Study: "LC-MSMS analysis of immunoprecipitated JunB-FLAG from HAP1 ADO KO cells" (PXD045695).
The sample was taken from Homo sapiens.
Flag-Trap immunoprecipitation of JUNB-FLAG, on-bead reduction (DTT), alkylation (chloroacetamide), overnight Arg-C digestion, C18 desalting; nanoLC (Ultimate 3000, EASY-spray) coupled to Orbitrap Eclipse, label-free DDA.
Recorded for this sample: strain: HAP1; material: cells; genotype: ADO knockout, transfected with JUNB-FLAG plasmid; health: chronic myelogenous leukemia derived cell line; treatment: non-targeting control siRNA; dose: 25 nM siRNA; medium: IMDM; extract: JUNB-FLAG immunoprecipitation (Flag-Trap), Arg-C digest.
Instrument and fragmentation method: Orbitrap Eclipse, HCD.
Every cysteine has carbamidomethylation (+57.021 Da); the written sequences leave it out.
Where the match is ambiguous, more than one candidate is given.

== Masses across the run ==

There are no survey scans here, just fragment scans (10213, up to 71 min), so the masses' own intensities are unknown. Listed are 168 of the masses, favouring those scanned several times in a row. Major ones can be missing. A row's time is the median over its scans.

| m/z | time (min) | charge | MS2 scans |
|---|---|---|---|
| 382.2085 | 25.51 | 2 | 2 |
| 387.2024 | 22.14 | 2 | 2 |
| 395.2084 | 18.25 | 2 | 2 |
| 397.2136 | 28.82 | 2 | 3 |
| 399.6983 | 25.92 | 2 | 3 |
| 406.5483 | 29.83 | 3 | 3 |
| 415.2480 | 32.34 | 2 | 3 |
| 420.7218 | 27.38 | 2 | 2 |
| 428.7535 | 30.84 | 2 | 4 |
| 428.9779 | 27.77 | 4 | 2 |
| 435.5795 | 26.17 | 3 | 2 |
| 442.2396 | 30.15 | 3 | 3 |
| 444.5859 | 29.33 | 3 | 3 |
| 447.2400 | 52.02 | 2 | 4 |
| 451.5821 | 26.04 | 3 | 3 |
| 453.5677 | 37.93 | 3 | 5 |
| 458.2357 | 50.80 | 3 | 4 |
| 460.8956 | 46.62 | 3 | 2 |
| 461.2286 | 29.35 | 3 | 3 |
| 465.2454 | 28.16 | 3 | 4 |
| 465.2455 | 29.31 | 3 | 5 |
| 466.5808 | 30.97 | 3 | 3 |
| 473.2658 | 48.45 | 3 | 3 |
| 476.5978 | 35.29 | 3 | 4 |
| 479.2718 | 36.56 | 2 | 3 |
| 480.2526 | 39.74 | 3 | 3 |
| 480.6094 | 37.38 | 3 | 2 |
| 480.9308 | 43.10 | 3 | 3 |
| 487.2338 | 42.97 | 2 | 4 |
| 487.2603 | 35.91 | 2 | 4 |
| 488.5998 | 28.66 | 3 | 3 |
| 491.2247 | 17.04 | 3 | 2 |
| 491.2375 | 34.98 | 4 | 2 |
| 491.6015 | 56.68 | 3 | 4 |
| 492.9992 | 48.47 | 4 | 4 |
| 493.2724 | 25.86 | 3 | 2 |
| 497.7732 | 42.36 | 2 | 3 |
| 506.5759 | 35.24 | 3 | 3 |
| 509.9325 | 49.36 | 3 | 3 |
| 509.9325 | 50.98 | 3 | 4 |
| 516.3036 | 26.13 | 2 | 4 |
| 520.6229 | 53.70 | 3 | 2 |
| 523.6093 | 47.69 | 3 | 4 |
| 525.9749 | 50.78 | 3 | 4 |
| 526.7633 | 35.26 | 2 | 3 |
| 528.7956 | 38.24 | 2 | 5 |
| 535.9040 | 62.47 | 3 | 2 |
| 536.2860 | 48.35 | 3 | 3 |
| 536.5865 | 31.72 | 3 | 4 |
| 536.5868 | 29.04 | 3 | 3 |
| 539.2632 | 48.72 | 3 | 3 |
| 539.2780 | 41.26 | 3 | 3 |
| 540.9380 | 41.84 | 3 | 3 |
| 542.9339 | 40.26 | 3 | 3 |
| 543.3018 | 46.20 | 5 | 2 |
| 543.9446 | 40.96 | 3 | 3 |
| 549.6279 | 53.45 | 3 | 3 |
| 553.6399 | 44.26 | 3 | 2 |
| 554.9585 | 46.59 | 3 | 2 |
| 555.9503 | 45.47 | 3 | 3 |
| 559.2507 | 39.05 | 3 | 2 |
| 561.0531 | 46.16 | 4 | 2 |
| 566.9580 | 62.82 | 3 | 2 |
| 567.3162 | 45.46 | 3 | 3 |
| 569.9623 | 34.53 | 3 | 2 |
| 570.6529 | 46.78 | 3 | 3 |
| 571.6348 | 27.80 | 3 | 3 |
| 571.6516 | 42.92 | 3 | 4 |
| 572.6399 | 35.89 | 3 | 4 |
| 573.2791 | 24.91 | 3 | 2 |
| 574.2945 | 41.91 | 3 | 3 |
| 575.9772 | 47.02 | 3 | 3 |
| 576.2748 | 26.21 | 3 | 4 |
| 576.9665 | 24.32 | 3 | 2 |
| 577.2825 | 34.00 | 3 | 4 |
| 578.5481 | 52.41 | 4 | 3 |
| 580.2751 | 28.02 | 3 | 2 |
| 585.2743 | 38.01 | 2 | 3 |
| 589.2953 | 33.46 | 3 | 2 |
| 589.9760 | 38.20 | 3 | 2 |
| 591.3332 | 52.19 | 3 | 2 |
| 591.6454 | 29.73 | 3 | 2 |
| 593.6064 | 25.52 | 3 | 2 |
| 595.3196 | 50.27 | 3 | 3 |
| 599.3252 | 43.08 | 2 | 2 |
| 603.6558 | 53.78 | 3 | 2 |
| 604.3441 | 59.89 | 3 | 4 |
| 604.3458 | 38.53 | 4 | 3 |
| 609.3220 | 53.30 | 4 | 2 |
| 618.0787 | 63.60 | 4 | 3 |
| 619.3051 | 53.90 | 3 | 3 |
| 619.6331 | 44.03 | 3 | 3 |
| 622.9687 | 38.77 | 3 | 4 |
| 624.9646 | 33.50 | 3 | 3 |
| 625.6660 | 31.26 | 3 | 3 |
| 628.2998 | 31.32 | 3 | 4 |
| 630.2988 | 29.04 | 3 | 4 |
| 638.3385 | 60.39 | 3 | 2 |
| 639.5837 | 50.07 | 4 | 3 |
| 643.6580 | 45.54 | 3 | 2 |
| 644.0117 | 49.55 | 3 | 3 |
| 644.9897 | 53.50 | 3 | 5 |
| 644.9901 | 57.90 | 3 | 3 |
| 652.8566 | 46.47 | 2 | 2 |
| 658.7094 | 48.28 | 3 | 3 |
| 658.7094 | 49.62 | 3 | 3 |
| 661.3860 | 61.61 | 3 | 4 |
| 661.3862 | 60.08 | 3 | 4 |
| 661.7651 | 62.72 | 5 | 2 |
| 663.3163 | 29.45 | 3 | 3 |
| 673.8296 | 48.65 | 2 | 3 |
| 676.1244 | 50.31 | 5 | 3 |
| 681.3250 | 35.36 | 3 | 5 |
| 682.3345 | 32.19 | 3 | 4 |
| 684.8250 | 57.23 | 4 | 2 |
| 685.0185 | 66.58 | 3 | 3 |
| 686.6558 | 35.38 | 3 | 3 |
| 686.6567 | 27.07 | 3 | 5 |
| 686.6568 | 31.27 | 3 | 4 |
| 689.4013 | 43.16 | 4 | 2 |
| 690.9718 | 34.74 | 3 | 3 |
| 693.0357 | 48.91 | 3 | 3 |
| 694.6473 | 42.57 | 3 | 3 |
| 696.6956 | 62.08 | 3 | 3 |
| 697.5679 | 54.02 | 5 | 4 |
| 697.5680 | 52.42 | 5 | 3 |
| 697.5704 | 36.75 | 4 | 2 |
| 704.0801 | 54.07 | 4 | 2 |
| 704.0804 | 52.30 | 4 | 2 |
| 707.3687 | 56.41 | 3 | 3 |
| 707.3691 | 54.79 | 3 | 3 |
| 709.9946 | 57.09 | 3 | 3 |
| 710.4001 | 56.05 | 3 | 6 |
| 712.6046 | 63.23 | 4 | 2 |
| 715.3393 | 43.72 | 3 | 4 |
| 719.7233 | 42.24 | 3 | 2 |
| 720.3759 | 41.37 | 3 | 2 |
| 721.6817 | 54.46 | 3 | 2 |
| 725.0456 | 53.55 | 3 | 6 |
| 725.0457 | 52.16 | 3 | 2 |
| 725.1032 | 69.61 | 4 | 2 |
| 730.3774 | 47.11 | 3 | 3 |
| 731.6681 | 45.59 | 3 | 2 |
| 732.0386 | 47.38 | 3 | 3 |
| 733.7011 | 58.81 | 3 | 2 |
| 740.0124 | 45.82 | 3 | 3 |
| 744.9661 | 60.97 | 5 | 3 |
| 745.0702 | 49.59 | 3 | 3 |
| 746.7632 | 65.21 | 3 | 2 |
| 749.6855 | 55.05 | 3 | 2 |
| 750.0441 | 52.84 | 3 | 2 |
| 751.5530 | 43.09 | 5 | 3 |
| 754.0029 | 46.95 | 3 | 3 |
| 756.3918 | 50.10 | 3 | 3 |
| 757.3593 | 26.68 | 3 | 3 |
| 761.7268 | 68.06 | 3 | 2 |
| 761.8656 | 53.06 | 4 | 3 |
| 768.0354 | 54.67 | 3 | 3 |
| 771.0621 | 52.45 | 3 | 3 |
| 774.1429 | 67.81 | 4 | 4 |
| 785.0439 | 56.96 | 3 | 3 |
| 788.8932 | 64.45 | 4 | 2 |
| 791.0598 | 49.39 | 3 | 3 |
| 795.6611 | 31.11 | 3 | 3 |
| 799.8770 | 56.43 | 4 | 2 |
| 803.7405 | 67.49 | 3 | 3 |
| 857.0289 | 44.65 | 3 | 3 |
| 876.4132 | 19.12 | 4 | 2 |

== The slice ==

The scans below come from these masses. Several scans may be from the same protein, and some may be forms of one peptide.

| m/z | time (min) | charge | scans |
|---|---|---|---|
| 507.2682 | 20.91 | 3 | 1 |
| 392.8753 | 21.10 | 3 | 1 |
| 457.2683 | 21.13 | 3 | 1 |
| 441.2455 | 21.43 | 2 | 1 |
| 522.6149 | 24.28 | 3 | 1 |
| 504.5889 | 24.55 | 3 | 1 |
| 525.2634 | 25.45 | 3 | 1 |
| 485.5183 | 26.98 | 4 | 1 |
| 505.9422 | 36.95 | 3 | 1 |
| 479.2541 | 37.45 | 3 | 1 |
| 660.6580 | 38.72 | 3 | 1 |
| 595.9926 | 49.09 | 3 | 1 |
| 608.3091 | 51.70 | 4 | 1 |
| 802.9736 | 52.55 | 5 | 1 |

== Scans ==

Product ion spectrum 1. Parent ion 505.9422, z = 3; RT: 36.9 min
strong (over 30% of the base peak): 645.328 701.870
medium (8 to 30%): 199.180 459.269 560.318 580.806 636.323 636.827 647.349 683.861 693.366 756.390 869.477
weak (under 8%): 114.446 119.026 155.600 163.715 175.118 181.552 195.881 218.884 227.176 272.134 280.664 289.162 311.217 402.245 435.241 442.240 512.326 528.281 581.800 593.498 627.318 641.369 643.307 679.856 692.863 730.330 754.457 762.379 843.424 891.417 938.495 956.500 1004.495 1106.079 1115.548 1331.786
Sequence: ILERIEDSTGLNR (confidence 0.99)
Source protein: Ribosome quality control complex subunit TCF25 (TCF25, Q9BQ70)
Identified fragments:
701.870,y12(2+)
645.328,y11(2+)
459.269,y4
199.180,a2
647.349,y6
636.827,y11-H2O(2+) iso1
560.318,y5
580.806,y10(2+)
636.323,y11-H2O(2+)
869.477,b7
693.366,y12-NH3(2+)
762.379,y7
227.176,b2
692.863,y12-H2O(2+)
402.245,y3
289.162,y2
175.118,y1
938.495,b8-H2O
891.417,y8
956.500,b8
272.134,y2-NH3
1004.495,y9
754.457,b6
280.664,y5(2+)
528.281,internal-ERIE
435.241,b7(2+)
442.240,y4-NH3
512.326,b4

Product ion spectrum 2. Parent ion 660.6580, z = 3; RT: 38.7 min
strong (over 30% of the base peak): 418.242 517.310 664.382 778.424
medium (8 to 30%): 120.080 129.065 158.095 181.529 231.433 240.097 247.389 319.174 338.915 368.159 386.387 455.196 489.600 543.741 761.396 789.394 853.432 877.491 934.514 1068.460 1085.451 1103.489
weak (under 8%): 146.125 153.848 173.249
Sequence: EQQSKMENAGVNFVVSGR (confidence 0.90)
Source protein: Trinucleotide repeat-containing gene 6B protein (TNRC6B, Q9UPQ9)
Identified fragments:
778.424,y7
418.242,y4
517.310,y5
664.382,y6
240.097,b2-H2O
789.394,y15-NH3(2+)
1103.489,b10
934.514,y9
319.174,y3
877.491,y8
129.065,internal-AG
761.396,y7-NH3
120.080,F immonium
368.159,b3-H2O
158.095,y1-NH3

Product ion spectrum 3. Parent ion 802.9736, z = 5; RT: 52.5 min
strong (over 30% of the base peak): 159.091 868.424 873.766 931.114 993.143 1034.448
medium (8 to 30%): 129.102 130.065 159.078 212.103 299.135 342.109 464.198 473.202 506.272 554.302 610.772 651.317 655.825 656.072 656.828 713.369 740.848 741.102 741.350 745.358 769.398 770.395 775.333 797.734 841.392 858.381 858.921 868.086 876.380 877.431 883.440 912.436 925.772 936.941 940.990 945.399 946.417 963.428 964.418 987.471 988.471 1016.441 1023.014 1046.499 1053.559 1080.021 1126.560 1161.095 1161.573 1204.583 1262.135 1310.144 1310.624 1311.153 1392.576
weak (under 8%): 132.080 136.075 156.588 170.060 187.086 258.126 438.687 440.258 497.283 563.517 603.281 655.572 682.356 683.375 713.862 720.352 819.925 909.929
Sequence: KMDIDDGTSAWGDPNSYNYKNVNLWDKNSQGGPAPR (confidence 0.99)
Source protein: Trinucleotide repeat-containing gene 6B protein (TNRC6B, Q9UPQ9)
Identified fragments:
159.091,W immonium
873.766,y23(3+)
1034.448,b10
931.114,y25(3+)
993.143,y26(3+)
868.424,y16-NH3(2+)
945.399,b9-H2O
770.395,y14(2+)
1016.441,b10-H2O
775.333,b7
883.440,y9
876.380,b8
1126.560,y11
769.398,y8
656.828,y12(2+)
963.428,b9
212.103,internal-PN
554.302,y6
858.381,b8-H2O
506.272,y10(2+)
1204.583,y21(2+)
1310.144,y23(2+)
940.990,y17(2+)
1392.576,b13
1161.095,y20(2+)
610.772,b11(2+)
473.202,b9-H2O(2+)
159.078,internal-GT
713.369,y13(2+)
299.135,internal-PNS
819.925,y15(2+)
438.687,b8(2+)
682.356,y7
603.281,b5
258.126,internal-AW
440.258,y4
497.283,y5
136.075,Y immonium

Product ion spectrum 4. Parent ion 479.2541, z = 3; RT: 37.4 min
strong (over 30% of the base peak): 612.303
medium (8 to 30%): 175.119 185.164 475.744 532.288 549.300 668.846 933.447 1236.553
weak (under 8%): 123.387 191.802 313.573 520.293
Sequence: VLCLAGFRQSER (confidence 0.90)
Source protein: Esterase OVCA2 (OVCA2, Q8WZ82)
Identified fragments:
612.303,y10(2+)
668.846,y11(2+)
532.288,y9(2+)
185.164,a2
175.119,y1
475.744,y8(2+)

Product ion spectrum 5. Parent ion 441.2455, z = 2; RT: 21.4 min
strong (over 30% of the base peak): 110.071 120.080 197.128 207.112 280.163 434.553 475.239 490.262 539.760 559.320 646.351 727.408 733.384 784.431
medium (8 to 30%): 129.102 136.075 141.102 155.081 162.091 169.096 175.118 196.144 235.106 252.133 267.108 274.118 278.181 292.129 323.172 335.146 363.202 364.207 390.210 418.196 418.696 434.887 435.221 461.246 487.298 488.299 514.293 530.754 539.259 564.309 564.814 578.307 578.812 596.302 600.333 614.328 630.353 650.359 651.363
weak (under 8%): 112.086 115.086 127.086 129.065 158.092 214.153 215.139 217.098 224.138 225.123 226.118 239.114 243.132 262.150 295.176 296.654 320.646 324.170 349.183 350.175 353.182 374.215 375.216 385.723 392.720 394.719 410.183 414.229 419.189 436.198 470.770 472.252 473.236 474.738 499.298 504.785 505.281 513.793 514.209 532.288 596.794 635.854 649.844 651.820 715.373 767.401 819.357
Sequence: PGPAPLSSR (confidence 0.99)
Source protein: Ribosome quality control complex subunit TCF25 (TCF25, Q9BQ70)
Identified fragments:
559.320,y5
784.431,y8
727.408,y7
280.163,y5(2+)
155.081,b2
175.118,y1
630.353,y6
364.207,y7(2+)
323.172,b4
252.133,b3
127.086,a2
262.150,y2
295.176,a4
226.118,internal-GPA
349.183,y3
158.092,y1-NH3
112.086,R-NH3 immonium
224.138,a3
392.720,y8(2+)
767.401,y8-NH3

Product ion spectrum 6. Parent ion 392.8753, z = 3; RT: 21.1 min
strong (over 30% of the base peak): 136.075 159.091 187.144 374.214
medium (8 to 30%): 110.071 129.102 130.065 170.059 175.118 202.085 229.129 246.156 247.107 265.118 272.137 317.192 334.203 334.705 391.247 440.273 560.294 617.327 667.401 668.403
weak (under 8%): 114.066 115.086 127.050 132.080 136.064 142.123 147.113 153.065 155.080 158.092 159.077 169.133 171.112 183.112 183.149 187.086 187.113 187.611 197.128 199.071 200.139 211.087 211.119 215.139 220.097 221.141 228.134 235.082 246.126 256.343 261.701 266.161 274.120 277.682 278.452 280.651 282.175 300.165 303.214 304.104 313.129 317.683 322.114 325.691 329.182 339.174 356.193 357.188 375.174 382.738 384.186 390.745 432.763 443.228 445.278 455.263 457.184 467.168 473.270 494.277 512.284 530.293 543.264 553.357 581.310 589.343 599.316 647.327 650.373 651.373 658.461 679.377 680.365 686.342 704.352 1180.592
Sequence: KTGSVGSWGAAR (confidence 0.99)
Source protein: Trinucleotide repeat-containing gene 6B protein (TNRC6B, Q9UPQ9)
Identified fragments:
374.214,y4
159.091,W immonium
175.118,y1
560.294,y5
272.137,y5-NH3(2+)
317.192,y3
246.156,y2
617.327,b7
229.129,y2-NH3
599.316,b7-H2O
530.293,b6
357.188,y4-NH3
228.134,b5-H2O(2+)
356.193,b4-H2O
158.092,y1-NH3
647.327,y6
704.352,y7
473.270,b5
512.284,b6-H2O
246.126,internal-SW-CO
300.165,y3-NH3
445.278,a5
455.263,b5-H2O
274.120,internal-SW
543.264,y5-NH3
686.342,y7-H2O
159.077,internal-TG
187.611,y4(2+)
280.651,y5(2+)

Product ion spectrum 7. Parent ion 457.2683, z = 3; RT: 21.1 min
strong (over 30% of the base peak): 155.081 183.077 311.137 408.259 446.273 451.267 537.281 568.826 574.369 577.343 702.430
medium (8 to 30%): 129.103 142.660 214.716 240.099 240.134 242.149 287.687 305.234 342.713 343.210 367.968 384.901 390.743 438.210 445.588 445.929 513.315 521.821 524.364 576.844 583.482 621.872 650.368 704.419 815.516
Sequence: QAQQVIQKGITR (confidence 0.90)
Source protein: Regulatory-associated protein of mTOR (RPTOR, Q8N122)
Identified fragments:
446.273,y4
451.267,p-H2O(3+)
702.430,y6
574.369,y5
311.137,b3-NH3
537.281,b5-H2O
183.077,b2-NH3
408.259,y7(2+)
577.343,y10-NH3(2+)
513.315,y9-NH3(2+)
343.210,y6-NH3(2+)
815.516,y7
438.210,b4-H2O
576.844,y10-H2O(2+)
521.821,y9(2+)
650.368,b6-H2O
287.687,y5(2+)
342.713,y6-H2O(2+)
242.149,internal-IQ

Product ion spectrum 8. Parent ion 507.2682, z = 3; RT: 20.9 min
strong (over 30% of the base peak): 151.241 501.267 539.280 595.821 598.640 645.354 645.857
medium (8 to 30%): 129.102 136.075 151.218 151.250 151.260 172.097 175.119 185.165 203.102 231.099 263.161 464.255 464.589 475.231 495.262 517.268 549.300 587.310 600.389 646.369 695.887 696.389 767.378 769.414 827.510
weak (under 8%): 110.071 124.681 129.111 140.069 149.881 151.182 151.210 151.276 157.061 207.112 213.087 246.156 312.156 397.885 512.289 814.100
Sequence: ETVIKQTMERER (confidence 0.99)
Source protein: Translation machinery-associated protein 16 (TMA16, Q96EY4)
Identified fragments:
501.267,p-H2O(3+)
539.280,y8(2+)
595.821,y9(2+)
645.857,y10(2+) iso1
645.354,y10(2+)
475.231,y7(2+)
175.119,y1
696.389,y11(2+) iso1
464.589,y11(3+) iso1
464.255,y11(3+)
587.310,y9-NH3(2+)
695.887,y11(2+)
231.099,b2
203.102,a2
312.156,b3-H2O
213.087,b2-H2O

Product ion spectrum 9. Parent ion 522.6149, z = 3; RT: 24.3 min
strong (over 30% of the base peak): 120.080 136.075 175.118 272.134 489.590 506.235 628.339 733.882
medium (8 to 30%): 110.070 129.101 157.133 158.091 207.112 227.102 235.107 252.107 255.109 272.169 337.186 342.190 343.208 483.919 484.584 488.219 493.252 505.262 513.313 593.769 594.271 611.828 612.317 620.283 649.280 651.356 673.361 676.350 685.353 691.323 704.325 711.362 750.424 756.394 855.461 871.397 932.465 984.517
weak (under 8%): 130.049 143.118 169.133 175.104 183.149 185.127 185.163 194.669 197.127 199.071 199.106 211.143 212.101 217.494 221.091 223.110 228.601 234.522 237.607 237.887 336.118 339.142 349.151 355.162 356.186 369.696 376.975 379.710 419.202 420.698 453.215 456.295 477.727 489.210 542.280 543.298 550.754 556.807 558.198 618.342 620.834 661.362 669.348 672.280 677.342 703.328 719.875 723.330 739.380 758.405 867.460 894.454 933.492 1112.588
Sequence: VPEQKEVQDGIAPR (confidence 0.99)
Source protein: Ubiquitin carboxyl-terminal hydrolase 5 (USP5, P45974)
Identified fragments:
489.590,y13(3+)
175.118,y1
733.882,y13(2+)
628.339,y6
513.313,y5
343.208,y3
612.317,b11(2+)
685.353,y12(2+)
756.394,y7
676.350,y12-H2O(2+)
272.169,y2
711.362,b6
855.461,y8
158.091,y1-NH3
984.517,y9
611.828,y11-H2O(2+)
556.807,y10(2+)
739.380,y7-NH3
369.696,y7-H2O(2+)
620.834,y11(2+)
456.295,y4
1112.588,y10
356.186,b6(2+)
355.162,internal-PEQ
197.127,b2
169.133,a2

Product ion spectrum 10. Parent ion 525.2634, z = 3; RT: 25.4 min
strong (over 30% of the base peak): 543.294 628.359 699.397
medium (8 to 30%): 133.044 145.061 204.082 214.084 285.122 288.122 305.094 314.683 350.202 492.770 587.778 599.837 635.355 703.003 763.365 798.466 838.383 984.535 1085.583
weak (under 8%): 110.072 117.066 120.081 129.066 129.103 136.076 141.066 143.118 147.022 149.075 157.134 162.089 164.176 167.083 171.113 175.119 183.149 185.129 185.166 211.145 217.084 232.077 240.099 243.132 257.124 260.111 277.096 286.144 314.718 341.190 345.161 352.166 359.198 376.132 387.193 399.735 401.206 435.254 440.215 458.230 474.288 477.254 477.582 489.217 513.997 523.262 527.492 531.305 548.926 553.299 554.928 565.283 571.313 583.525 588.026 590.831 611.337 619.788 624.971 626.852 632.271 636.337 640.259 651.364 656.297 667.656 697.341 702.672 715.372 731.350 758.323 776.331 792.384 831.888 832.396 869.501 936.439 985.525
Sequence: SGCALTDAVAPGNKGR (confidence 0.99)
Source protein: Ribosome quality control complex subunit TCF25 (TCF25, Q9BQ70)
Identified fragments:
628.359,y6
699.397,y7
543.294,y11(2+)
314.683,y6(2+)
635.355,y13(2+)
133.044,C(cam) immonium
599.837,y12(2+)
305.094,b3
798.466,y8
492.770,y10(2+)
288.122,internal-TDA
984.535,y10
350.202,y7(2+)
145.061,b2
1085.583,y11
204.082,internal-CA-CO
531.305,y5
232.077,internal-CA
869.501,y9
435.254,y9(2+)
376.132,b4
401.206,internal-ALTD
387.193,internal-TDAV
715.372,y14(2+)
477.254,y14(3+)
117.066,a2
175.119,y1
776.331,b8
185.129,internal-AL
399.735,y8(2+)
217.084,internal-TD
590.831,y12-H2O(2+)
157.134,internal-AL-CO
345.161,internal-CAL
758.323,b8-H2O
277.096,a3
171.113,internal-AV
611.337,y6-NH3
489.217,b5
286.144,internal-DAV
474.288,y4
143.118,internal-AV-CO

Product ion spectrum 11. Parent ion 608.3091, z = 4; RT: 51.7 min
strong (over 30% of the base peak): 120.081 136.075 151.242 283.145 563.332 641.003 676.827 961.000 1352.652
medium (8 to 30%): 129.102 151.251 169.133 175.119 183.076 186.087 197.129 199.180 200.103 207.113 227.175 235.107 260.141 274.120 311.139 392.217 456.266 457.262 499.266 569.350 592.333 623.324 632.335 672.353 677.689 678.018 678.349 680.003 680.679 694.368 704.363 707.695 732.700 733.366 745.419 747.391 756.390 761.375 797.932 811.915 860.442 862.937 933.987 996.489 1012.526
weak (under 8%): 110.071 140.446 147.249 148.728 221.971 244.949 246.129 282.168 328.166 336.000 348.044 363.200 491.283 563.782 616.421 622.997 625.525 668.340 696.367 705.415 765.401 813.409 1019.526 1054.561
Sequence: YFAQPVMKIPEEHDLESQIR (confidence 0.99)
Source protein: Regulatory-associated protein of mTOR (RPTOR, Q8N122)
Identified fragments:
136.075,Y immonium
283.145,a2
1352.652,y11
120.081,F immonium
641.003,y16(3+)
961.000,y16(2+)
676.827,y11(2+)
862.937,y14(2+)
756.390,y19(3+)
200.103,internal-AQ
860.442,y7
175.119,y1
569.350,internal-PVMKI
632.335,y5
456.266,internal-PVMK
499.266,y8(2+)
311.139,b2
733.366,y12(2+)
197.129,internal-PV
169.133,internal-PV-CO
745.419,y6
260.141,internal-MK
563.782,y9(2+)
110.071,H immonium

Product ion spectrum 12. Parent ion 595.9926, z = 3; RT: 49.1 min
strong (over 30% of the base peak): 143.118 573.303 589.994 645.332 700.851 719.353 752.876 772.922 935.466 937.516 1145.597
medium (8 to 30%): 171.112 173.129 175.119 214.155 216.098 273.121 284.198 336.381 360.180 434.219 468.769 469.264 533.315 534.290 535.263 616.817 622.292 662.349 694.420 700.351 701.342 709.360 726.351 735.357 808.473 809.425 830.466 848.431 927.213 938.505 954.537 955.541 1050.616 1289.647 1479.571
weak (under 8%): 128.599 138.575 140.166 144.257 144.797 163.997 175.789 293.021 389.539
Sequence: QLSLRINELPSTMQR (confidence 0.99)
Source protein: Protein numb homolog (NUMB, P49757)
Identified fragments:
719.353,y6
589.994,p-H2O(3+)
772.922,y13(2+)
937.516,b8-NH3
469.264,b8-NH3(2+)
360.180,y6(2+)
468.769,b8-H2O(2+)
701.342,y6-H2O
622.292,y5
175.119,y1
955.541,b8 iso1
954.537,b8
535.263,y4
808.473,b7-NH3
214.155,a2
434.219,y3
694.420,b6-NH3
Likely interfering peptide: GLLSQGSPLSWEETKR, charge 3, m/z 596.65; its peaks: b2 171.112, b3 284.198, y5 662.349, y6 848.431, y9 1145.597, y11 1289.647

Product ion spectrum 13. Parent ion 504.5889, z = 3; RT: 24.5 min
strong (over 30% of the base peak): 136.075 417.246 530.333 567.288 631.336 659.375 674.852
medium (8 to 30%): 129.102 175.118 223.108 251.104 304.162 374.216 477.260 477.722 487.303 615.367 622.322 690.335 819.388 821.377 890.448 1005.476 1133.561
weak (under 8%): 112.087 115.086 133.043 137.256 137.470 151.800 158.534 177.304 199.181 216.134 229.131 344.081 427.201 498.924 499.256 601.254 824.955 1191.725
Sequence: YSKKDACELIER (confidence 0.99)
Source protein: Translation machinery-associated protein 16 (TMA16, Q96EY4)
Identified fragments:
136.075,Y immonium
417.246,y3
530.333,y4
674.852,y11(2+)
567.288,y9(2+)
659.375,y5
631.336,y10(2+)
304.162,y2
175.118,y1
1005.476,y8
223.108,a2
1133.561,y9
622.322,b5
890.448,y7
251.104,b2
499.256,p-NH3(3+) iso1
498.924,p-NH3(3+)
133.043,C(cam) immonium
427.201,b7(2+)
216.134,internal-SK
112.087,R-NH3 immonium

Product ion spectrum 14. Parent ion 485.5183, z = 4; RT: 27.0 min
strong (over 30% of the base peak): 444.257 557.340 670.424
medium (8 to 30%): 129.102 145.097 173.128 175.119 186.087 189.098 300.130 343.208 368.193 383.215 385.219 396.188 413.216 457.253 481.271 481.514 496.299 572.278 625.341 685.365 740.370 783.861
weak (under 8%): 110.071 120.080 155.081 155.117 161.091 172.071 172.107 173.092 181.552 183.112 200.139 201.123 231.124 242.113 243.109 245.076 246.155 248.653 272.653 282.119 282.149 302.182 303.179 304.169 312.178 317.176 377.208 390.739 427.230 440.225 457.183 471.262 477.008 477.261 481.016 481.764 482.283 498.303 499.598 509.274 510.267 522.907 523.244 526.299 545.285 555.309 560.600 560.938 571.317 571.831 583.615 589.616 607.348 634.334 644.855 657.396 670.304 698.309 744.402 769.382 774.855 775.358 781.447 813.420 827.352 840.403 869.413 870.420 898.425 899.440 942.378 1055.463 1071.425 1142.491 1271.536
Sequence: QVSKHAFSLKQLDNPAR (confidence 0.99)
Source protein: Ubiquitin carboxyl-terminal hydrolase 5 (USP5, P45974)
Identified fragments:
175.119,y1
343.208,y3
457.253,y4
572.278,y5
685.365,y6
481.016,p-H2O(4+)
813.420,y7
172.107,y3(2+)
644.855,y11(2+)
200.139,a2
571.317,y10(2+)
110.071,H immonium
555.309,b10-NH3(2+)
471.262,y8(2+)
120.080,F immonium
282.149,b5-NH3(2+)
317.176,b6-H2O(2+)
440.225,y4-NH3
499.598,y13(3+)
634.334,b6-NH3
246.155,y2
Likely interfering peptide: GGGQIIPTAR, charge 2, m/z 485.28; its peaks: b3 172.071, b4 300.130, b5 413.216, y4 444.257, b6 526.299, y5 557.340, y6 670.424

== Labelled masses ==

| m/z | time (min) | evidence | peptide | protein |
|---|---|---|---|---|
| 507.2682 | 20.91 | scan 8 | ETVIKQTMERER | TMA16 |
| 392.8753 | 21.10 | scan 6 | KTGSVGSWGAAR | TNRC6B |
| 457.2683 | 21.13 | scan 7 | QAQQVIQKGITR | RPTOR |
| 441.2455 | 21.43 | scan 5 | PGPAPLSSR | TCF25 |
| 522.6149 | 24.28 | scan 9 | VPEQKEVQDGIAPR | USP5 |
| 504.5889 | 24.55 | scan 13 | YSKKDACELIER | TMA16 |
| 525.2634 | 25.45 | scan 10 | SGCALTDAVAPGNKGR | TCF25 |
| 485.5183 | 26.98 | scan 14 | QVSKHAFSLKQLDNPAR | USP5 |
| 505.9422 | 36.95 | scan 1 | ILERIEDSTGLNR | TCF25 |
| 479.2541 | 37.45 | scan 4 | VLCLAGFRQSER | OVCA2 |
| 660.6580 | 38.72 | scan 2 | EQQSKMENAGVNFVVSGR | TNRC6B |
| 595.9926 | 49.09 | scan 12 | QLSLRINELPSTMQR | NUMB |
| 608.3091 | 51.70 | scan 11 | YFAQPVMKIPEEHDLESQIR | RPTOR |
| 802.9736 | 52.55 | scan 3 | KMDIDDGTSAWGDPNSYNYKNVNLWDKNSQGGPAPR | TNRC6B |

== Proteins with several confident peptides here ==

- Scans 1, 5 and 10: 3 peptides of Ribosome quality control complex subunit TCF25 (TCF25, Q9BQ70). These scans cover residues 81-96 and 153-174 of its 676 residues.
- Scans 2, 3 and 6: 3 peptides of Trinucleotide repeat-containing gene 6B protein (TNRC6B, Q9UPQ9). These scans cover residues 345-362, 418-429 and 886-921 of its 1833 residues.
- Scans 7 and 11: 2 peptides of Regulatory-associated protein of mTOR (RPTOR, Q8N122). These scans cover residues 966-985 and 1001-1012 of its 1335 residues.
- Scans 8 and 13: 2 peptides of Translation machinery-associated protein 16 (TMA16, Q96EY4). These scans cover residues 69-80 and 110-121 of its 203 residues.
- Scans 9 and 14: 2 peptides of Ubiquitin carboxyl-terminal hydrolase 5 (USP5, P45974). These scans cover residues 175-191 and 402-415 of its 858 residues.